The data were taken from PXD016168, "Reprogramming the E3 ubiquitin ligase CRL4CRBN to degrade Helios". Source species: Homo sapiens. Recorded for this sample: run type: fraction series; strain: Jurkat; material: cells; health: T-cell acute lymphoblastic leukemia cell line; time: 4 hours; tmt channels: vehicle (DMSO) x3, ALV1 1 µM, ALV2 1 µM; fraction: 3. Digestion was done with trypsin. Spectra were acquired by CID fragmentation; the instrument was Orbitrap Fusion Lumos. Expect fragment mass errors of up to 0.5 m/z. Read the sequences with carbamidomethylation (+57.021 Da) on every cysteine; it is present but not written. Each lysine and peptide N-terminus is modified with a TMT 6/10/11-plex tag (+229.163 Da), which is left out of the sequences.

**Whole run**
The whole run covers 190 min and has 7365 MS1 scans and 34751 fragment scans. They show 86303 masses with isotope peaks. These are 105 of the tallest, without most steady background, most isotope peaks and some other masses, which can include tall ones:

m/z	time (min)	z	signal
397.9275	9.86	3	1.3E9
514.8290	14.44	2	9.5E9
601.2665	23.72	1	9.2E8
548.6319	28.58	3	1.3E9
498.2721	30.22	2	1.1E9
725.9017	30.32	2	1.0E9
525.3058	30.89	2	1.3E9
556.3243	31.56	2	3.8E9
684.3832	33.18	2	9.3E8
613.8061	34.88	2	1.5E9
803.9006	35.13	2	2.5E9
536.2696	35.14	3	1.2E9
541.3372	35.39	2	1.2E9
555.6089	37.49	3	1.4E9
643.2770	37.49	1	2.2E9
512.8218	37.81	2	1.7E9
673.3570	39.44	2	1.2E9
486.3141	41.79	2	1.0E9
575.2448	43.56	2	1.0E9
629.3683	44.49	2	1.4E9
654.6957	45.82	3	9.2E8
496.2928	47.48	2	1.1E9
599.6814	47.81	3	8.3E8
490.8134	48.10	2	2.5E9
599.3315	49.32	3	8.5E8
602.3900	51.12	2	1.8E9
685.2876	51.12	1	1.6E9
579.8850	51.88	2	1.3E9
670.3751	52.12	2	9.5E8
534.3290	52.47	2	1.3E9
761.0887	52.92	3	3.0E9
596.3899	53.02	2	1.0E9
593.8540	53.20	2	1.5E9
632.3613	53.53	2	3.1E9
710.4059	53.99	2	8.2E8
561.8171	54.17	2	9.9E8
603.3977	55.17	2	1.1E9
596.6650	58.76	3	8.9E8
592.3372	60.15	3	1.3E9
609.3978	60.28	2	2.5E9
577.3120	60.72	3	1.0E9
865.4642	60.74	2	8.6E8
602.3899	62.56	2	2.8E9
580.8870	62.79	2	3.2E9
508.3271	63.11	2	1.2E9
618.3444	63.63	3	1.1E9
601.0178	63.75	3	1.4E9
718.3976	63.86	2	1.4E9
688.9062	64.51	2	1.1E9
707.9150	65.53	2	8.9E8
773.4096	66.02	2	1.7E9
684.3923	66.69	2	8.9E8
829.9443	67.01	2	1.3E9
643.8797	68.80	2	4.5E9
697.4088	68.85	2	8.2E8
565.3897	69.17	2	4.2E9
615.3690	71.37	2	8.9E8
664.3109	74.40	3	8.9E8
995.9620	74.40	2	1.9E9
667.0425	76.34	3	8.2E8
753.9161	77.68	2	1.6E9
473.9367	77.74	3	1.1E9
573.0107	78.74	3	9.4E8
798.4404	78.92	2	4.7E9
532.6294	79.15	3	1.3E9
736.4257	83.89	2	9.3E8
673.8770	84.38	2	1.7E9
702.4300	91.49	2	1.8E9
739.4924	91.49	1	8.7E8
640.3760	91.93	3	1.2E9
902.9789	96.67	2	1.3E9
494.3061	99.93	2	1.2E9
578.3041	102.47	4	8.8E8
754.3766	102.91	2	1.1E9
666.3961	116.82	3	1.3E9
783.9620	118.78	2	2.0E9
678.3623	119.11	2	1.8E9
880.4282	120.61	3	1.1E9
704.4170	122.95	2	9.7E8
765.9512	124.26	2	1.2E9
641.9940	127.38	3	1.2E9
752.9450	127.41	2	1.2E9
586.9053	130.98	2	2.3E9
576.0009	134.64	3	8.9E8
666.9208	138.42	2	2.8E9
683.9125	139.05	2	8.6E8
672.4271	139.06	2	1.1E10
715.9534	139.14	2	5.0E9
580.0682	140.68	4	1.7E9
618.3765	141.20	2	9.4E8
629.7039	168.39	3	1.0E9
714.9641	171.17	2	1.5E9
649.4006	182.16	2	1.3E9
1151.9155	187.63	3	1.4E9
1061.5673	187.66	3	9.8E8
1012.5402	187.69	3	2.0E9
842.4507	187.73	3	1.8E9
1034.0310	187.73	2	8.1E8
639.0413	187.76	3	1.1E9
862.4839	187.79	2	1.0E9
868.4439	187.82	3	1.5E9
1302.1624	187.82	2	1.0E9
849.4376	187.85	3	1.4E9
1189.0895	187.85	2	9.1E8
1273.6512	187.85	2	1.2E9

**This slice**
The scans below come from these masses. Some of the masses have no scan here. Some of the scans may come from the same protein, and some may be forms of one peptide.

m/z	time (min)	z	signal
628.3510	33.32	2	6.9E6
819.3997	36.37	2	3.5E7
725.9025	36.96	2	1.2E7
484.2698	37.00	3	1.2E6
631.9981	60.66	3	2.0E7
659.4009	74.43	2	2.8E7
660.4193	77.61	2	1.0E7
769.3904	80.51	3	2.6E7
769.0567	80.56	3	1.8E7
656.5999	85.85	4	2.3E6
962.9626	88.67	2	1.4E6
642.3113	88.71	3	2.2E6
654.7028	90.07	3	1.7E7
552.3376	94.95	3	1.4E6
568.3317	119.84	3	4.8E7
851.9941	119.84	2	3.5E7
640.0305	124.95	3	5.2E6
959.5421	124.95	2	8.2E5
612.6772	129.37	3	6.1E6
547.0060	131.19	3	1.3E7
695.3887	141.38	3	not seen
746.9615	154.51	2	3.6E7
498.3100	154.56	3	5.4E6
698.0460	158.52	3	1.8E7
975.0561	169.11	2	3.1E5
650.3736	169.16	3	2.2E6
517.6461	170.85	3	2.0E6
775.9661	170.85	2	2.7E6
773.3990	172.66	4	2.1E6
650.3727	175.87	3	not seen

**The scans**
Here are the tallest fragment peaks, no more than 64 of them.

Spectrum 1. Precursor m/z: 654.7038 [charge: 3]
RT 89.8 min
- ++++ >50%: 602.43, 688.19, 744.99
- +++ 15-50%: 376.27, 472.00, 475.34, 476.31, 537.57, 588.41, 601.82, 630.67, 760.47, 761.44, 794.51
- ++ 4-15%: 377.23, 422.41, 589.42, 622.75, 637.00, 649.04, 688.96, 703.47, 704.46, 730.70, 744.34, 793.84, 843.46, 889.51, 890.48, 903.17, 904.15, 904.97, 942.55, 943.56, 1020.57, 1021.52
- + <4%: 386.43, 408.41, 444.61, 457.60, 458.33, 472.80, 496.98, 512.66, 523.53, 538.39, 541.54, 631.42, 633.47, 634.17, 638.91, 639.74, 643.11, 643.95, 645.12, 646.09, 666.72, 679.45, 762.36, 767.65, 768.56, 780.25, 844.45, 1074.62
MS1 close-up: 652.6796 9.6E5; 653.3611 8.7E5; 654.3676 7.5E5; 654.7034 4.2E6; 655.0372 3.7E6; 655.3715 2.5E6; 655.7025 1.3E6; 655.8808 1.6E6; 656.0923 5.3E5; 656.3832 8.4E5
Ions assigned: {"y1 +K": 376.27, "y2 +V": 475.34, "y3 +L": 588.41, "y4 +D": 703.47, "y5 +G": 760.47, "y6 +E": 889.51, "y7 +M": 1020.57, "b6": 843.46, "b6++": 422.41, "b7 +V": 942.55, "b7++": 472.00, "b8++ +M": 537.57, "b9++ +E": 601.82, "b10++ +G": 630.67, "b11++ +D": 688.19, "b12++ +L": 744.34, "y2-NH3": 458.33, "precursor-H2O+++": 649.04, "y1 isotope": 377.23, "y2 isotope": 476.31, "y3 isotope": 589.42, "y5 isotope": 761.44, "b6 isotope": 844.45}
Proposed peptide: RPASMAVMEGDLVK (confidence 0.99)

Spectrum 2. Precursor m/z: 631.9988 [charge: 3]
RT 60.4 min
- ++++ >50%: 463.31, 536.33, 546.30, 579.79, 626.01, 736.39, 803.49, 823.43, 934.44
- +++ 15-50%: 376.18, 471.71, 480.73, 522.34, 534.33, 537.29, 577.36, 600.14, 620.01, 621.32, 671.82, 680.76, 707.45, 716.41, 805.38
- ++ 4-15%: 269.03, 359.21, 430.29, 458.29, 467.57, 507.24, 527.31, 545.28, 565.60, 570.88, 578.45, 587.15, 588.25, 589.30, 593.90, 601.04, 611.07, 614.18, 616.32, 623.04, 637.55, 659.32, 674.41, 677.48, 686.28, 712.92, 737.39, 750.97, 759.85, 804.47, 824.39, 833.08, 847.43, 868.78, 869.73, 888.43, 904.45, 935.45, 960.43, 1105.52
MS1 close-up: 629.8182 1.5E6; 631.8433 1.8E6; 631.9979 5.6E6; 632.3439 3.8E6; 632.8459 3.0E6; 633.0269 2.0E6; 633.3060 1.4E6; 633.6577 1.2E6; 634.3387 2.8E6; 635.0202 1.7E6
Ions assigned: {"y1 +K": 376.18, "y2 +S": 463.31, "y3 +A": 534.33, "y4 +S": 621.32, "y5 +D": 736.39, "y6 +S": 823.43, "y7 +H": 960.43, "y7++": 480.73, "y8++ +M": 546.30, "y9++ +E": 611.07, "y10++ +P": 659.32, "b2 +SI": 430.29, "b3 +F": 577.36, "b4 +P": 674.41, "b5 +E": 803.49, "b6 +M": 934.44, "b7++ +H": 536.33, "b8++ +S": 579.79, "b9++ +D": 637.55, "b10++ +S": 680.76, "b11++ +A": 716.41, "b12++ +S": 759.85, "y1-NH3": 359.21, "y6-H2O": 805.38, "b8-H2O++": 570.88, "b10-H2O++": 671.82, "b11-H2O++": 707.45, "b12-H2O++": 750.97, "precursor-H2O+++": 626.01, "b3 isotope": 578.45, "y5 isotope": 737.39, "b5 isotope": 804.47, "y6 isotope": 824.39, "b6 isotope": 935.45}
Proposed peptide: SIFPEMHSDSASK (confidence 0.99)

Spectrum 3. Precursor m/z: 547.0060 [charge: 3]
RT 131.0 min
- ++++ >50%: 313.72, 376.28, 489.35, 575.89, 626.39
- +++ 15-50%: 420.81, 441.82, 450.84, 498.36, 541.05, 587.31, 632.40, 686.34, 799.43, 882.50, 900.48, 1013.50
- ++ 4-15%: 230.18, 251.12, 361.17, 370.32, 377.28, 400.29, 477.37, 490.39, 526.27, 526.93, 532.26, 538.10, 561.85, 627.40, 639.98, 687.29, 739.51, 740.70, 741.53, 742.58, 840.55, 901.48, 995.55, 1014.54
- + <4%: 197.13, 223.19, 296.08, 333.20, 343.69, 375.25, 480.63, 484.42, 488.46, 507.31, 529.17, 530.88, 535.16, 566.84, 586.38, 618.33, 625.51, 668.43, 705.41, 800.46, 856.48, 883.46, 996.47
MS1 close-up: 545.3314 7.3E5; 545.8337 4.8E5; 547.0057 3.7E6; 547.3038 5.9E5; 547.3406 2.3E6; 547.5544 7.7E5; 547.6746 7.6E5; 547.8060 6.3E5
Ions assigned: {"y1 +K": 376.28, "y2 +L": 489.35, "y3 +H": 626.39, "y3++": 313.72, "y4 +I": 739.51, "y4++": 370.32, "y5 +T": 840.55, "y5++": 420.81, "y6++ +I": 477.37, "y7++ +V": 526.93, "y9++ +PE": 639.98, "b1 +M": 361.17, "b3 +PE": 587.31, "b4 +V": 686.34, "b5 +I": 799.43, "b5++": 400.29, "b6 +T": 900.48, "b6++": 450.84, "b7 +I": 1013.50, "b7++": 507.31, "b8++ +H": 575.89, "b9++ +L": 632.40, "b6-H2O": 882.50, "b6-H2O++": 441.82, "b7-H2O": 995.55, "b7-H2O++": 498.36, "b8-H2O++": 566.84, "a1": 333.20, "precursor-H2O+++": 541.05, "y1 isotope": 377.28, "y2 isotope": 490.39, "y3 isotope": 627.40, "b4 isotope": 687.29, "y4 isotope": 740.70, "b5 isotope": 800.46, "b6-H2O isotope": 883.46, "b6 isotope": 901.48, "b7-H2O isotope": 996.47, "b7 isotope": 1014.54}
Proposed peptide: MPEVITIHLK (confidence 0.99)

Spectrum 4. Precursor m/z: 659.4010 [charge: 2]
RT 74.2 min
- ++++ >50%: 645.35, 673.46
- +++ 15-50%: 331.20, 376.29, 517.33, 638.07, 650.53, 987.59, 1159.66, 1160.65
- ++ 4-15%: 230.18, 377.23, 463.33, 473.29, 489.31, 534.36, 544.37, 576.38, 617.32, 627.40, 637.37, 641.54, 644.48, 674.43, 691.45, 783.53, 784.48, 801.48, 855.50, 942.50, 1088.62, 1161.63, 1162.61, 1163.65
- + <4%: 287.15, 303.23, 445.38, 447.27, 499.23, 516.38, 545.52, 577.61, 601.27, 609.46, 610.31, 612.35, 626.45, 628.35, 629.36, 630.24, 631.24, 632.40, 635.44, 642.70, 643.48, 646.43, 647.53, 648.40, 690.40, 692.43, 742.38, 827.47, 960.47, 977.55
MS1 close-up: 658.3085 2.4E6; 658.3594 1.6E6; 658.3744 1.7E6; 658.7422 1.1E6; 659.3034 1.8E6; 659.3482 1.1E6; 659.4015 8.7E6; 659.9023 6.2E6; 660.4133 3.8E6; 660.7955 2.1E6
Ions assigned: {"y1 +K": 376.29, "y2 +S": 463.33, "y3 +L": 576.38, "y4 +P": 673.46, "y5 +Q": 801.48, "y6 +W": 987.59, "b1 +T": 331.20, "b2 +W": 517.33, "b3 +Q": 645.35, "b4 +P": 742.38, "b5 +L": 855.50, "b6 +S": 942.50, "y2-H2O": 445.38, "y5-H2O": 783.53, "y5-NH3": 784.48, "b2-H2O": 499.23, "b3-H2O": 627.40, "a1": 303.23, "a2": 489.31, "a3": 617.32, "a5": 827.47, "precursor-H2O++": 650.53, "y1 isotope": 377.23, "b3 isotope": 646.43, "y4 isotope": 674.43}
Proposed peptide: TWQPLSK (confidence 0.99)

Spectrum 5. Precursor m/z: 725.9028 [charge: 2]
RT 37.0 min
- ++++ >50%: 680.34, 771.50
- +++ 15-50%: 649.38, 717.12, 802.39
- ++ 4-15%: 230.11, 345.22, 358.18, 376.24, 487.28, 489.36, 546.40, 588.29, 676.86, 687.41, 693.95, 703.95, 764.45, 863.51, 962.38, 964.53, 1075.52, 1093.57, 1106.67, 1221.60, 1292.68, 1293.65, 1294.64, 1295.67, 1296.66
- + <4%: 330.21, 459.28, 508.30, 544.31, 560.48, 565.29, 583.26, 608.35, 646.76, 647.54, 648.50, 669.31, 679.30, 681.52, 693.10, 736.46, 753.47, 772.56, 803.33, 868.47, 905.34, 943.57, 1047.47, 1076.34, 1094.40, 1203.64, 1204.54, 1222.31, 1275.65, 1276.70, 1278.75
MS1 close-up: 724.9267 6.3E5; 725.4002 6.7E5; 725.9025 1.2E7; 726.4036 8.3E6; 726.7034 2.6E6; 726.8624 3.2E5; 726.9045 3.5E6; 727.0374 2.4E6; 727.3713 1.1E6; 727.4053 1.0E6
Ions assigned: {"y1 +K": 376.24, "y2 +I": 489.36, "y3 +G": 546.40, "y5 +PQ": 771.50, "y7 +GD": 943.57, "y8 +Y": 1106.67, "b1 +D": 345.22, "b2 +Y": 508.30, "b3 +G": 565.29, "b4 +D": 680.34, "b6 +PQ": 905.34, "b7 +G": 962.38, "b8 +I": 1075.52, "y1-H2O": 358.18, "a8": 1047.47, "precursor-H2O++": 717.12, "b4 isotope": 681.52, "y5 isotope": 772.56, "b8 isotope": 1076.34}
Proposed peptide: DYGDPQGIK (confidence 0.95)

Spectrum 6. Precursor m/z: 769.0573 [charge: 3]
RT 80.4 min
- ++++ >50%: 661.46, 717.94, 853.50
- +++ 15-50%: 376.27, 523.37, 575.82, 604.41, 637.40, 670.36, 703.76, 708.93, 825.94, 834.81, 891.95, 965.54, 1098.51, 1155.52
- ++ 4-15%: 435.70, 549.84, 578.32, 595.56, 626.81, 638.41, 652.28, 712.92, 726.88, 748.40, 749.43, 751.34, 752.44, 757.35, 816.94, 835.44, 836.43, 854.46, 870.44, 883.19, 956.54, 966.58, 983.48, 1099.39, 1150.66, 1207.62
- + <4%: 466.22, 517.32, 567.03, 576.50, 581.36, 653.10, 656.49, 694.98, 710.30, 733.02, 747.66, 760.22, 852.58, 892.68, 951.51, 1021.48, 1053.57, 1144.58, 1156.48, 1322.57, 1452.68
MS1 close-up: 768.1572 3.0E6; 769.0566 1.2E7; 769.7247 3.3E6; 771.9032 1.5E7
Ions assigned: {"y1 +K": 376.27, "y2 +F": 523.37, "y3 +N": 637.40, "y5 +SE": 853.50, "y6 +I": 966.58, "y7 +S": 1053.57, "y8 +P": 1150.66, "y8++": 575.82, "y9 +G": 1207.62, "y9++": 604.41, "b2 +HV": 466.22, "b3 +D": 581.36, "b4 +E": 710.30, "b5 +C": 870.44, "b5++": 435.70, "b6 +L": 983.48, "b7 +D": 1098.51, "b7++": 549.84, "b8 +G": 1155.52, "b8++": 578.32, "b9++ +P": 626.81, "b10++ +S": 670.36, "b11 +I": 1452.68, "b11++": 726.88, "b13++ +SE": 834.81, "b14++ +N": 891.95, "y4-H2O": 748.40, "b10-H2O++": 661.46, "b13-H2O++": 825.94, "b15-H2O++": 956.54, "b11-H2O++ or y11++": 717.94, "b15++ or b6-H2O": 965.54, "y3 isotope": 638.41, "y5 isotope": 854.46, "b7 isotope": 1099.39, "b8 isotope": 1156.48}
Proposed peptide: HVDECLDGPSISENFK (confidence 0.99)

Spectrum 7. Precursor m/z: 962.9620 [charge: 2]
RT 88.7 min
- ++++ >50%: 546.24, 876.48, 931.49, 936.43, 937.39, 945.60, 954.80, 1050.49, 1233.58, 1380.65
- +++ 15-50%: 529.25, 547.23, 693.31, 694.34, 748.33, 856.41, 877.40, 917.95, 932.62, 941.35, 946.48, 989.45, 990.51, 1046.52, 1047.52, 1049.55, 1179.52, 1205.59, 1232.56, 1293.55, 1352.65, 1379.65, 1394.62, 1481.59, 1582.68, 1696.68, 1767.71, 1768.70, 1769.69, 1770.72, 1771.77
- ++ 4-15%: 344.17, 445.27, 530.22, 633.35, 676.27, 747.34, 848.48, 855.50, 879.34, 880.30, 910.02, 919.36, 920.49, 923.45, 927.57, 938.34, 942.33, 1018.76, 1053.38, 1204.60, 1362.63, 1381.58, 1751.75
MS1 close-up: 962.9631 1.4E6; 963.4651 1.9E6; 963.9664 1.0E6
Ions assigned: {"y4": 546.24, "y5 +F": 693.31, "y6 +W": 879.34, "y7 +G": 936.43, "y8 +I": 1049.55, "b1 +N": 344.17, "b2 +T": 445.27, "b4 +ST": 633.35, "b5 +N": 747.34, "b6 +E": 876.48, "b7 +I": 989.45, "b8 +G": 1046.52, "b9 +W": 1232.56, "b10 +F": 1379.65, "y4-NH3": 529.25, "y5-NH3": 676.27, "y7-NH3": 919.36, "b10-NH3": 1362.63, "a6": 848.48, "a9": 1204.60, "precursor-NH3++": 954.80, "y4-NH3 isotope": 530.22, "y4 isotope": 547.23, "b6 isotope": 877.40}
Proposed peptide: NTSTNEIGWFPCNR (confidence 0.99)

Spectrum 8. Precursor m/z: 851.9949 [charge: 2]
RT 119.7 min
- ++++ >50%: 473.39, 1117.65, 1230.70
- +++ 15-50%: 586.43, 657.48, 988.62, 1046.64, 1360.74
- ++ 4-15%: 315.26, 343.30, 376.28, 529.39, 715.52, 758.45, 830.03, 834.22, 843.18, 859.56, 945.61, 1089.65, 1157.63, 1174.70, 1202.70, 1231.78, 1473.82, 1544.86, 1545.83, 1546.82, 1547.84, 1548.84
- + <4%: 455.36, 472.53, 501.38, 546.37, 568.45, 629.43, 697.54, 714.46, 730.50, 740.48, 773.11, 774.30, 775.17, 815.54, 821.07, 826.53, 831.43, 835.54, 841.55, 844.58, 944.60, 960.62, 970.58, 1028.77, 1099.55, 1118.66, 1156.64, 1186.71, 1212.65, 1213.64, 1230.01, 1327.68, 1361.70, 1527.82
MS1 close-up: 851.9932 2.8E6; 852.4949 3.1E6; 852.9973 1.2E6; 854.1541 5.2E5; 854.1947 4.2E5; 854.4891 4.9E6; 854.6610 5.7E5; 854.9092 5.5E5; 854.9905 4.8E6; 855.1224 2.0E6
Ions assigned: {"y1 +K": 376.28, "y2 +P": 473.39, "y3 +I": 586.43, "y4 +E": 715.52, "y5 +E": 844.58, "y6 +T": 945.61, "y7 +T": 1046.64, "y8 +Q": 1174.70, "y9 +W": 1360.74, "b1 +L": 343.30, "b2 +W": 529.39, "b3 +Q": 657.48, "b4 +T": 758.45, "b5 +T": 859.56, "b6 +E": 988.62, "b7 +E": 1117.65, "b8 +I": 1230.70, "b9 +P": 1327.68, "y2-H2O": 455.36, "y3-H2O": 568.45, "y4-H2O": 697.54, "y5-H2O": 826.53, "y8-H2O": 1156.64, "y8-NH3": 1157.63, "b4-H2O": 740.48, "b5-H2O": 841.55, "b6-H2O": 970.58, "b8-H2O": 1212.65, "a1": 315.26, "a2": 501.38, "a3": 629.43, "a4": 730.50, "a6": 960.62, "a7": 1089.65, "a8": 1202.70, "precursor-H2O++": 843.18, "b7 isotope": 1118.66, "b8 isotope": 1231.78, "y9 isotope": 1361.70}
Proposed peptide: LWQTTEEIPK (confidence 0.99)

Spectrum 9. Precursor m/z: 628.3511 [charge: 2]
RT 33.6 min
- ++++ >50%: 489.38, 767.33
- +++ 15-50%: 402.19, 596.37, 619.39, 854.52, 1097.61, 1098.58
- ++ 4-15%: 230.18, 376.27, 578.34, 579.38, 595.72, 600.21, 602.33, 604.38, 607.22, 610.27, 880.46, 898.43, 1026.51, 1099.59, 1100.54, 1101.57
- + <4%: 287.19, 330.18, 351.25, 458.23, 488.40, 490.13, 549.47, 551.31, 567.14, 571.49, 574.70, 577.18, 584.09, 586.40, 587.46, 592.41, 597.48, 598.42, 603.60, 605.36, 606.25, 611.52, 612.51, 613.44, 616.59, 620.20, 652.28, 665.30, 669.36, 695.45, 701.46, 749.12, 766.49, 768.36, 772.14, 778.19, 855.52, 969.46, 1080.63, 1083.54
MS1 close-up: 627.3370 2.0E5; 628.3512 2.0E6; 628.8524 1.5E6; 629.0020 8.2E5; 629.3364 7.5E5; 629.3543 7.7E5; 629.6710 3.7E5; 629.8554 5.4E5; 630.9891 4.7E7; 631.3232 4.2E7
Ions assigned: {"y1 +K": 376.27, "y2 +L": 489.38, "y3 +D": 604.38, "y5 +SY": 854.52, "y6 +D": 969.46, "b1 +G": 287.19, "b2 +D": 402.19, "b4 +SY": 652.28, "b6 +DL": 880.46, "b5 or y4": 767.33, "precursor-H2O++": 619.39, "y3 isotope": 605.36, "y5 isotope": 855.52}
Proposed peptide: GDSYDLK (confidence 0.99)

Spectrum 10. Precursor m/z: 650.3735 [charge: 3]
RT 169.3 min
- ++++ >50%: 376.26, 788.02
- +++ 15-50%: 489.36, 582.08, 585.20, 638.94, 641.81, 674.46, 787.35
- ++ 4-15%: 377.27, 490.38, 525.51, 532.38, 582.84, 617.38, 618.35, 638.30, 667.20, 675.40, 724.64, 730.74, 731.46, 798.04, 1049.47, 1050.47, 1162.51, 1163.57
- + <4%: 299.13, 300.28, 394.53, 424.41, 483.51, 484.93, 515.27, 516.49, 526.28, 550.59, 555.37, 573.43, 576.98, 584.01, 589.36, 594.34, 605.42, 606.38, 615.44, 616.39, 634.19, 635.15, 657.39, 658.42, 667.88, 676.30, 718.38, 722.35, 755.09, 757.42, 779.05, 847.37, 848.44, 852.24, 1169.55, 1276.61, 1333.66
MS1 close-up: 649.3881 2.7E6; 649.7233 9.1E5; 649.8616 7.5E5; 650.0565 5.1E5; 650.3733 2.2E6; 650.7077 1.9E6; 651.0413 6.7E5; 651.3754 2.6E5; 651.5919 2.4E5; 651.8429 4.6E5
Ions assigned: {"y1 +K": 376.26, "y2 +L": 489.36, "y3 +Q": 617.38, "y4 +G": 674.46, "b3 +LM[+15.9949]V": 589.36, "b4 +E": 718.38, "b5 +E": 847.37, "b7 +SD": 1049.47, "b7++": 525.51, "b8 +L": 1162.51, "b8++": 582.08, "b9++ +L": 638.30, "b10++ +G": 667.20, "y4-NH3": 657.39, "b12++ or y5": 787.35, "y1 isotope": 377.27, "y3 isotope": 618.35, "y4 isotope": 675.40}
Proposed peptide: LM[+15.9949]VEESDLLGQLK (confidence 0.99)

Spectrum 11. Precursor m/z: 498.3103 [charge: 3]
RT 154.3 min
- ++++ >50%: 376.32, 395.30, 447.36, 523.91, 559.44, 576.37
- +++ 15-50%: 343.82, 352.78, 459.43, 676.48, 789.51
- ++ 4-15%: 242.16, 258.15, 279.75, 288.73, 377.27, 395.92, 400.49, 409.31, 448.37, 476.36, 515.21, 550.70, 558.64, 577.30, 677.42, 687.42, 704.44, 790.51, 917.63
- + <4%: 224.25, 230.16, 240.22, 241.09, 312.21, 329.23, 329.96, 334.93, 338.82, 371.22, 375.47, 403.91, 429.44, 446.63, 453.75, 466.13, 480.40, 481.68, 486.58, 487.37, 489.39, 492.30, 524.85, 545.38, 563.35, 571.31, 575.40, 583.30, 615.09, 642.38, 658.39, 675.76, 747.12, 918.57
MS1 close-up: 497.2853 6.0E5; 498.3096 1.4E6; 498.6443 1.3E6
Ions assigned: {"y1 +K": 376.32, "y2 +A": 447.36, "y3 +E": 576.37, "y3++": 288.73, "y4 +Q": 704.44, "y4++": 352.78, "y5++ +L": 409.31, "b2 +FV": 476.36, "b3 +S": 563.35, "b4 +L": 676.48, "b4++": 338.82, "b5 +L": 789.51, "b5++": 395.30, "b6 +Q": 917.63, "b6++": 459.43, "b7++ +E": 523.91, "y4-NH3": 687.42, "y4-H2O++": 343.82, "b8-H2O++ or y8-NH3++": 550.70, "y3 isotope": 577.30, "b4 isotope": 677.42, "b5 isotope": 790.51, "b6 isotope": 918.57}
Proposed peptide: FVSLLQEAK (confidence 0.99)

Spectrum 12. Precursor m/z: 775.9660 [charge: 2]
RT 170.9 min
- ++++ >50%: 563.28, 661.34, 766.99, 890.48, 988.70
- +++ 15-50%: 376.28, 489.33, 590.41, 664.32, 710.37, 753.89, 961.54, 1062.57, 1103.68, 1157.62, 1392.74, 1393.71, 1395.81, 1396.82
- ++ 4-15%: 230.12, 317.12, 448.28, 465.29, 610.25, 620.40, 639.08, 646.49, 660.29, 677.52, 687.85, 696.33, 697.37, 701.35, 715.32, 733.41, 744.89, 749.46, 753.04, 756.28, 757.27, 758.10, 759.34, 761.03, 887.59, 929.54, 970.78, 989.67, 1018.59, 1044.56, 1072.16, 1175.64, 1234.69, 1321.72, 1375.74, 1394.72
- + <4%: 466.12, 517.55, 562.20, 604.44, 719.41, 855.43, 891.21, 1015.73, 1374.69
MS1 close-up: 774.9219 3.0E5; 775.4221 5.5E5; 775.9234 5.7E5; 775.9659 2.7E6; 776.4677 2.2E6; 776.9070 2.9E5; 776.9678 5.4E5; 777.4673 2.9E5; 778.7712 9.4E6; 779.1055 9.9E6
Ions assigned: {"y1 +K": 376.28, "y2 +L": 489.33, "y3 +T": 590.41, "y4 +A": 661.34, "y6 +LL": 887.59, "y7 +T": 988.70, "y8 +D": 1103.68, "y9 +M": 1234.69, "b1 +S": 317.12, "b2 +M": 448.28, "b3 +D": 563.28, "b4 +T": 664.32, "b6 +LL": 890.48, "b7 +A": 961.54, "b8 +T": 1062.57, "b9 +L": 1175.64, "y7-H2O": 970.78, "b8-H2O": 1044.56, "b9-H2O": 1157.62, "precursor-H2O++": 766.99, "y7 isotope": 989.67}
Proposed peptide: SMDTLLATLK (confidence 0.99)

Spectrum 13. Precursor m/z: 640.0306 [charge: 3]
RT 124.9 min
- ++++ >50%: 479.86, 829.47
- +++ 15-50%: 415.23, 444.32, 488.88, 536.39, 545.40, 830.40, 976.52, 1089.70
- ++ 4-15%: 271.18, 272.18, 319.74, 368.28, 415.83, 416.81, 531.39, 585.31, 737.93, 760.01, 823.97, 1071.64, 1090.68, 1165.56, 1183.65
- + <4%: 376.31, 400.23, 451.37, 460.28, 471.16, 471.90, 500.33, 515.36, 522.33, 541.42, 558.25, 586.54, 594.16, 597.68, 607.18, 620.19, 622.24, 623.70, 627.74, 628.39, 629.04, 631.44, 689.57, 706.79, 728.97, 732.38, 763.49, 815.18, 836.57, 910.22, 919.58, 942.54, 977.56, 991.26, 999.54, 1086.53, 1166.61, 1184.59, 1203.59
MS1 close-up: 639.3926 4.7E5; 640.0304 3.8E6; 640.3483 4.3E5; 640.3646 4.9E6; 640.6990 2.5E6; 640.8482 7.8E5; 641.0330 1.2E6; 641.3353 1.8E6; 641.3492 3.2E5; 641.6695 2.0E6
Ions assigned: {"y3 +QPR": 400.23, "y4 +A": 471.16, "y5 +N": 585.31, "y6 +F": 732.38, "y7 +P": 829.47, "y7++": 415.23, "y8 +L": 942.54, "y8++": 471.90, "y9 +G": 999.54, "y11 +PS": 1183.65, "y14++ +PPP": 737.93, "b2 +TL": 444.32, "b3 +P": 541.42, "b4++ +P": 319.74, "b5++ +P": 368.28, "b7 +PS": 919.58, "b8 +G": 976.52, "b8++": 488.88, "b9 +L": 1089.70, "b9++": 545.40, "b13++": 760.01, "b14++ +Q": 823.97, "b8-H2O++": 479.86, "b9-H2O": 1071.64, "b9-H2O++": 536.39, "y7 isotope": 830.40, "b8 isotope": 977.56, "b9 isotope": 1090.68, "y11 isotope": 1184.59}
Proposed peptide: TLPPPPSGLPFNAQPR (confidence 0.99)

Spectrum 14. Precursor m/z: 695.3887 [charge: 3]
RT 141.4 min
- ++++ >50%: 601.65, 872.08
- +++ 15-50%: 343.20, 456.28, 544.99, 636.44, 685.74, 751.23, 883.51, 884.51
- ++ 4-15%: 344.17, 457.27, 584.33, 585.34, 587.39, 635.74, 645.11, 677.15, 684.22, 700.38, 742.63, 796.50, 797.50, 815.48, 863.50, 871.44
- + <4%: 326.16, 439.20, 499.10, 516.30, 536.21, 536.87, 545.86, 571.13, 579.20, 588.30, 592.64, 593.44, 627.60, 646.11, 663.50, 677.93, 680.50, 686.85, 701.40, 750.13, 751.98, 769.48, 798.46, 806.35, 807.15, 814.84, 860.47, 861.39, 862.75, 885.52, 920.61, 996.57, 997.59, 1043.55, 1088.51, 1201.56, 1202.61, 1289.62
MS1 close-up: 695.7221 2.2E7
Ions assigned: {"y3 +PAR": 343.20, "y4 +L": 456.28, "y5 +Q": 584.33, "y7 +VL": 796.50, "y8 +S": 883.51, "y9 +L": 996.57, "b5": 587.39, "b6 +L": 700.38, "b7 +C": 860.47, "b9 +NN": 1088.51, "b9++": 544.99, "b10 +L": 1201.56, "b10++": 601.65, "b11++ +S": 645.11, "b13++ +VL": 751.23, "b15++ +QL": 871.44, "y3-NH3": 326.16, "b11-H2O++": 635.74, "b12-H2O++ or b12-NH3++": 685.74, "y4 isotope": 457.27, "y5 isotope": 585.34, "b5 isotope": 588.30, "b7 isotope": 861.39}
Proposed peptide: GSAAALCNNLSVLQLPAR (confidence 0.99)

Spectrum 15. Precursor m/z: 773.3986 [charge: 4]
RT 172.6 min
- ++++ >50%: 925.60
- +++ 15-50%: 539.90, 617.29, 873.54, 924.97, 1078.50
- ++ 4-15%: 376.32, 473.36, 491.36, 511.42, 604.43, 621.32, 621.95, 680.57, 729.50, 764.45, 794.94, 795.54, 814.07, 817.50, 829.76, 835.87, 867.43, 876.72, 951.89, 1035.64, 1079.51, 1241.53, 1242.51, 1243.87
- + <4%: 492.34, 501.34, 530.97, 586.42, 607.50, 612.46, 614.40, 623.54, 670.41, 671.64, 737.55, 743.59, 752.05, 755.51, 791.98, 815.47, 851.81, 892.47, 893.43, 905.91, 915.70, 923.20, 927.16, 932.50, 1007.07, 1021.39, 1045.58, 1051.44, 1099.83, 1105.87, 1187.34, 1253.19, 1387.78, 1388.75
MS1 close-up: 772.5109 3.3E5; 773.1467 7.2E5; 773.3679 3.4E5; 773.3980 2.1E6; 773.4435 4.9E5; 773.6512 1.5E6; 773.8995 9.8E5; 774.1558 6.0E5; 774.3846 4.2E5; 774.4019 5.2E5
Ions assigned: {"y1 +K": 376.32, "y2 +D": 491.36, "y3 +L": 604.43, "y11++": 794.94, "y12++ +Y": 876.72, "y13++ +P": 924.97, "y16++ +EGY": 1099.83, "b4": 617.29, "b5 +F": 764.45, "b6 +Q": 892.47, "b8 +EG": 1078.50, "b8++": 539.90, "b9 +Y": 1241.53, "b9++": 621.32, "y2-H2O": 473.36, "y12-H2O++": 867.43, "y2 isotope": 492.34, "b6 isotope": 893.43, "b8 isotope": 1079.51, "b9 isotope": 1242.51}
Proposed peptide: NDTGFQEGYPYPYPHTLYLLDK isolated at M+1 (confidence 0.99)

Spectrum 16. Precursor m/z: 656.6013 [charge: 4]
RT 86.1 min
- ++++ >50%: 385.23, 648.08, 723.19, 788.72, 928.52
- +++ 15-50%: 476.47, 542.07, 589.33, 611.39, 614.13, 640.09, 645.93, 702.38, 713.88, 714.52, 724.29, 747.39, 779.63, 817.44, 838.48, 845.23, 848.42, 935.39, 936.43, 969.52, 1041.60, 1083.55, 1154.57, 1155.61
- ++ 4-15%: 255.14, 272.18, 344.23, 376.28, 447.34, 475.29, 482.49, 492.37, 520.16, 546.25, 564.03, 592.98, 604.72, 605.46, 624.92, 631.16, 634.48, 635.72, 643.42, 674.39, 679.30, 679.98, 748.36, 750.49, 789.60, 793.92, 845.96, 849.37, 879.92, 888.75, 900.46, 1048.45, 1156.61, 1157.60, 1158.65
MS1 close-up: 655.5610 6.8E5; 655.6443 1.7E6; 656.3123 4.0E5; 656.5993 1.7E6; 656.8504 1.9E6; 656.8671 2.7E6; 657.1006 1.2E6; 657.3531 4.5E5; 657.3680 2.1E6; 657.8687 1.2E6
Ions assigned: {"y4": 546.25, "y6 +SN": 747.39, "y7 +T": 848.42, "y8 +S": 935.39, "y9 +L": 1048.45, "b2 +DK": 702.38, "b5++ +PIA": 492.37, "b8++ +VGS": 614.13, "b10++ +MS": 723.19, "b11++ +M": 788.72, "b12++ +L": 845.23, "b13++ +S": 888.75, "b11-H2O++": 779.63, "a2": 674.39, "y6 isotope": 748.36, "y7 isotope": 849.37, "y8 isotope": 936.43}
Proposed peptide: DKPIAVGSMSMLSTSNYHAR (confidence 0.99)

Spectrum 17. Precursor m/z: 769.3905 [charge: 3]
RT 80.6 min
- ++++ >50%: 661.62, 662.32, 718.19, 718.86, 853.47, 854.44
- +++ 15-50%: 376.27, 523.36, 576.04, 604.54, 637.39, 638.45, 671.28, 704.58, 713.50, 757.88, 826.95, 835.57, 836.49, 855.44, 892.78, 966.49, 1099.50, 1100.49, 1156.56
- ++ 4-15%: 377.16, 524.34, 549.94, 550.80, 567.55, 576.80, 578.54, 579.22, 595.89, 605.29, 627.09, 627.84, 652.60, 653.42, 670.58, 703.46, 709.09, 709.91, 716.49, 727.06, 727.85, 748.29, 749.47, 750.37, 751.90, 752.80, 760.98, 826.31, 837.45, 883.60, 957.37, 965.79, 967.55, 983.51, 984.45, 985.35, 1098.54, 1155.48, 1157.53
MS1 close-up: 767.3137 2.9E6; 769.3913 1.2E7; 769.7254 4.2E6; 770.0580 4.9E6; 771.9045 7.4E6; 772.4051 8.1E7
Ions assigned: {"y1 +K": 376.27, "y2 +F": 523.36, "y3 +N": 637.39, "y5 +SE": 853.47, "y6 +I": 966.49, "y8++ +PS": 576.04, "y9++ +G": 604.54, "y10++ +D": 662.32, "y11++ +L": 718.86, "b6": 983.51, "b7 +D": 1098.54, "b7++": 549.94, "b8 +G": 1155.48, "b8++": 578.54, "b9++ +P": 627.09, "b10++ +S": 670.58, "b11++ +I": 727.06, "b15++": 965.79, "y1 isotope": 377.16, "y6 isotope": 967.55}
Proposed peptide: HVDECLDGPSISENFK isolated at M+1 (confidence 0.90) or HVDECLDGPSISEN[+0.9840]FK (confidence 0.05)
A deamidated peptide is hard to tell from a heavier isotope of the unmodified one.

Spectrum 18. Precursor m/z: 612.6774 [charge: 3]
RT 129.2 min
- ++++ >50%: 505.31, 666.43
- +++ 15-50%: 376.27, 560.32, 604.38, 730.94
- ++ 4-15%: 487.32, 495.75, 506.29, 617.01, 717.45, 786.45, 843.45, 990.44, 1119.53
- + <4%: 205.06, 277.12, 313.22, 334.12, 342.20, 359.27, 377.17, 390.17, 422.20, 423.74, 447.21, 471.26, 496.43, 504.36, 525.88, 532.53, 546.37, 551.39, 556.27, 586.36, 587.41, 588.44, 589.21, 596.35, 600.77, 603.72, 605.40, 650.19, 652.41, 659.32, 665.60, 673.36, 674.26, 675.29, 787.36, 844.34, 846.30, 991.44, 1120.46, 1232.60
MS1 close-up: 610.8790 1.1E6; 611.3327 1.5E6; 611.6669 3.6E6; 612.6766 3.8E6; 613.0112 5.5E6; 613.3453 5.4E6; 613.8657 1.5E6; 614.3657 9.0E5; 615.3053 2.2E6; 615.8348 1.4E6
Ions assigned: {"y1 +K": 376.27, "y2 +E": 505.31, "y3 +V": 604.38, "y4 +L": 717.45, "b4": 673.36, "b5 +I": 786.45, "b6 +G": 843.45, "b6++": 422.20, "b7 +F": 990.44, "b7++": 495.75, "b8 +E": 1119.53, "b8++": 560.32, "b9 +L": 1232.60, "b9++": 617.01, "b10++ +V": 666.43, "b11++ +E": 730.94, "y3-H2O": 586.36, "y1 isotope": 377.17, "y2 isotope": 506.29, "y3-H2O isotope": 587.41, "y3 isotope": 605.40, "b4 isotope": 674.26, "b5 isotope": 787.36, "b6 isotope": 844.34, "b7 isotope": 991.44, "b8 isotope": 1120.46}
Proposed peptide: GEEQIGFELVEK (confidence 0.99)

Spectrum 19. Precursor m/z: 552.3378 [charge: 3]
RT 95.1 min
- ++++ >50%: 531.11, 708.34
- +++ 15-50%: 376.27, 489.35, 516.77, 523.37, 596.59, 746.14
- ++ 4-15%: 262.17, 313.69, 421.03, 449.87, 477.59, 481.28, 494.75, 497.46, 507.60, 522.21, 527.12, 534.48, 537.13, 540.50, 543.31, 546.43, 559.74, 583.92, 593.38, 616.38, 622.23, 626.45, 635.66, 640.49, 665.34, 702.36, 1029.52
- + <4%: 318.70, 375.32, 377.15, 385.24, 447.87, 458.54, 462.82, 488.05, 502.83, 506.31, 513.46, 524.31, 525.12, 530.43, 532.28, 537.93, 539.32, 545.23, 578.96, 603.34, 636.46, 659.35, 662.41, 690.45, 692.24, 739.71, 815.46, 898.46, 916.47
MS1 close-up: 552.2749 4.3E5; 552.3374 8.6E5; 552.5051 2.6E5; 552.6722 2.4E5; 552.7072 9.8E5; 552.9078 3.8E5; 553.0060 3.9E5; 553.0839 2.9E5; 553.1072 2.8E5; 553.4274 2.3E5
Relative to scan 3, this peptide measures about 16.00 Da heavier. Shared peaks include scan 3's y1, y2, y3 and y3++. Shifted by that mass: scan 3's b3 to 603.34, b4 to 702.36, b5 to 815.46, b6 to 916.47, b7 to 1029.52.
Ions assigned: {"y1 +K": 376.27, "y2 +L": 489.35, "y3 +H": 626.45, "y3++": 313.69, "b3 +M[+15.9949]PE": 603.34, "b4 +V": 702.36, "b5 +I": 815.46, "b6 +T": 916.47, "b7 +I": 1029.52, "b8++ +H": 583.92}
Proposed peptide: M[+15.9949]PEVITIHLK (confidence 0.99)

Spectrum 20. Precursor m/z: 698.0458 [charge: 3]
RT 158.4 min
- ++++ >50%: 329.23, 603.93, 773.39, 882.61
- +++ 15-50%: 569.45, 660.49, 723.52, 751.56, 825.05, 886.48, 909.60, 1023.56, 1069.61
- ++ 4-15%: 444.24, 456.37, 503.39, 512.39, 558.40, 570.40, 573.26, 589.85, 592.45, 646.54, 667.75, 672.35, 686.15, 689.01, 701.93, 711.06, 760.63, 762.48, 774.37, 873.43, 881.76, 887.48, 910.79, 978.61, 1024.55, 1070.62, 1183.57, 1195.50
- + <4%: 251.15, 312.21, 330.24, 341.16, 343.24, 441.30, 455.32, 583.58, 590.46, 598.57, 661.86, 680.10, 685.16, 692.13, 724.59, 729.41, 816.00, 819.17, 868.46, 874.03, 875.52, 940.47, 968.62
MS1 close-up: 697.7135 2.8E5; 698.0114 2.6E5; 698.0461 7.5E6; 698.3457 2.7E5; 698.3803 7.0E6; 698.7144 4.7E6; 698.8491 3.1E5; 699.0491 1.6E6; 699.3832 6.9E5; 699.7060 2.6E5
Ions assigned: {"y3 +GPR": 329.23, "y4 +D": 444.24, "y5 +E": 573.26, "y6 +V": 672.35, "y7 +T": 773.39, "y8 +L": 886.48, "y9 +H": 1023.56, "y9++": 512.39, "y10 +C": 1183.57, "y10++": 592.45, "y13++ +PGW": 762.48, "y15++ +LL": 875.52, "b1 +L": 343.24, "b2 +L": 456.37, "b3 +L": 569.45, "b5 +PG": 723.52, "b6 +W": 909.60, "b7 +C": 1069.61, "b8++ +H": 603.93, "b9++ +L": 660.49, "b10++ +T": 711.06, "b11++ +V": 760.63, "b12++ +E": 825.05, "b13++ +D": 882.61, "y3-NH3": 312.21, "y8-H2O": 868.46, "b10-H2O++": 701.93, "b11-H2O++": 751.56, "b12-H2O++": 816.00, "b13-H2O++": 873.43, "b3 isotope": 570.40, "b5 isotope": 724.59, "y7 isotope": 774.37, "y8 isotope": 887.48, "b6 isotope": 910.79, "y9 isotope": 1024.55, "b7 isotope": 1070.62}
Proposed peptide: LLLPGWCHLTVEDGPR (confidence 0.99)

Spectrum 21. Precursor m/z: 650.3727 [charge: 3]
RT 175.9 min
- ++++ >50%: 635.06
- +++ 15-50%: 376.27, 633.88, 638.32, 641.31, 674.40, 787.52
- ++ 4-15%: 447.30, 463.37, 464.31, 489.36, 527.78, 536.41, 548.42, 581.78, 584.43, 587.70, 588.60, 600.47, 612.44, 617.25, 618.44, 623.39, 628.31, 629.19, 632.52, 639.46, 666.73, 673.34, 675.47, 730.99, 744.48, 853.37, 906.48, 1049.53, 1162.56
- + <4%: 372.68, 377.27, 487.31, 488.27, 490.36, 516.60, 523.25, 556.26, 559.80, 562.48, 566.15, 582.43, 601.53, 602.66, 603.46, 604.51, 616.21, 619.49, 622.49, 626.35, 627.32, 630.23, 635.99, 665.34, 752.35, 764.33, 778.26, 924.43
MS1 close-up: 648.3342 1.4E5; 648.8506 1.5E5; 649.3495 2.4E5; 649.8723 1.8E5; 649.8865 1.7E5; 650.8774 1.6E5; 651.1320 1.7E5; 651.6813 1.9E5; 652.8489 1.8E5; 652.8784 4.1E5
The same precursor as scan 10, but 7 min later. The peaks in common include that scan's b7, b8, b8++, b9++, y1, y2, y3 and y4.
Ions assigned: {"y1 +K": 376.27, "y2 +L": 489.36, "y3 +Q": 617.25, "y4 +G": 674.40, "y5 +L": 787.52, "b7": 1049.53, "b8 +L": 1162.56, "b8++": 581.78, "b9++ +L": 638.32, "y1 isotope": 377.27, "y3 isotope": 618.44, "y4 isotope": 675.47}
Proposed peptide: LM[+15.9949]VEESDLLGQLK (confidence 0.99)

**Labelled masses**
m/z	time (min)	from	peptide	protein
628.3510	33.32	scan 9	GDSYDLK	VAV1
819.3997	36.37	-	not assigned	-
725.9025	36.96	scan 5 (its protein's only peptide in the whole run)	DYGDPQGIK	CEP128 (rests on one peptide)
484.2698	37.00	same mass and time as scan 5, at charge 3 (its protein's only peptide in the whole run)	DYGDPQGIK	CEP128 (rests on one peptide)
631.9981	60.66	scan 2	SIFPEMHSDSASK	ARHGAP17
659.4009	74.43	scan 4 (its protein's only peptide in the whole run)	TWQPLSK	CENPQ (rests on one peptide)
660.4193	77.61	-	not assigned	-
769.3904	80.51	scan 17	HVDECLDGPSISENFK isolated at M+1	POLK
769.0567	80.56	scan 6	HVDECLDGPSISENFK	POLK
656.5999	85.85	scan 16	DKPIAVGSMSMLSTSNYHAR	POLK
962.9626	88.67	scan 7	NTSTNEIGWFPCNR	VAV1
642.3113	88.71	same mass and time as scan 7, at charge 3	NTSTNEIGWFPCNR	VAV1
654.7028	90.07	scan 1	RPASMAVMEGDLVK	ARHGAP17
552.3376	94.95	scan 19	M[+15.9949]PEVITIHLK	USP1
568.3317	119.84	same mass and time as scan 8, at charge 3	LWQTTEEIPK	MRPL37
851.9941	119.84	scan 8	LWQTTEEIPK	MRPL37
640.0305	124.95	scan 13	TLPPPPSGLPFNAQPR	U2SURP
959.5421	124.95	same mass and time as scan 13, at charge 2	TLPPPPSGLPFNAQPR	U2SURP
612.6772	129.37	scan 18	GEEQIGFELVEK	USP1
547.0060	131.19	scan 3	MPEVITIHLK	USP1
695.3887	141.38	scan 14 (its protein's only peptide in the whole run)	GSAAALCNNLSVLQLPAR	WDR54 (rests on one peptide)
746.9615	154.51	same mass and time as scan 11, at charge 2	FVSLLQEAK	E2F4 (or a close relative)
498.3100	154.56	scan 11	FVSLLQEAK	E2F4 (or a close relative)
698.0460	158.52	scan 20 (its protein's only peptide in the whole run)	LLLPGWCHLTVEDGPR	NCDN (rests on one peptide)
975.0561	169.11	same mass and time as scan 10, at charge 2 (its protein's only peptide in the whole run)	LM[+15.9949]VEESDLLGQLK	TUBGCP4 (rests on one peptide)
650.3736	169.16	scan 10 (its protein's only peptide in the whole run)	LM[+15.9949]VEESDLLGQLK	TUBGCP4 (rests on one peptide)
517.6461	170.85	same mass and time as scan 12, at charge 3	SMDTLLATLK	ATOX1
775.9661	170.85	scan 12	SMDTLLATLK	ATOX1
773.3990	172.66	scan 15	NDTGFQEGYPYPYPHTLYLLDK isolated at M+1	MRPL37
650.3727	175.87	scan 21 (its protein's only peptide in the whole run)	LM[+15.9949]VEESDLLGQLK	TUBGCP4 (rests on one peptide)

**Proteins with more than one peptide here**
- Scans 1 and 2: 2 peptides of Rho GTPase-activating protein 17 (ARHGAP17, Q68EM7). These scans cover residues 481-494 and 850-862 of its 881 residues.
- Scans 3, 18 and 19: 2 peptides of Ubiquitin carboxyl-terminal hydrolase 1 (USP1, O94782). These scans cover residues 417-428 and 524-533 of its 785 residues.
- Scans 6, 16 and 17: 2 peptides of DNA polymerase kappa (POLK, Q9UBT6). These scans cover residues 125-144 and 642-657 of its 870 residues.
- Scans 7 and 9: 2 peptides of Proto-oncogene vav (VAV1, P15498). These scans cover residues 438-444 and 641-654 of its 845 residues.
- Scans 8 and 15: 2 peptides of Large ribosomal subunit protein mL37 (MRPL37, Q9BZE1). These scans cover residues 163-172 and 275-296 of its 423 residues.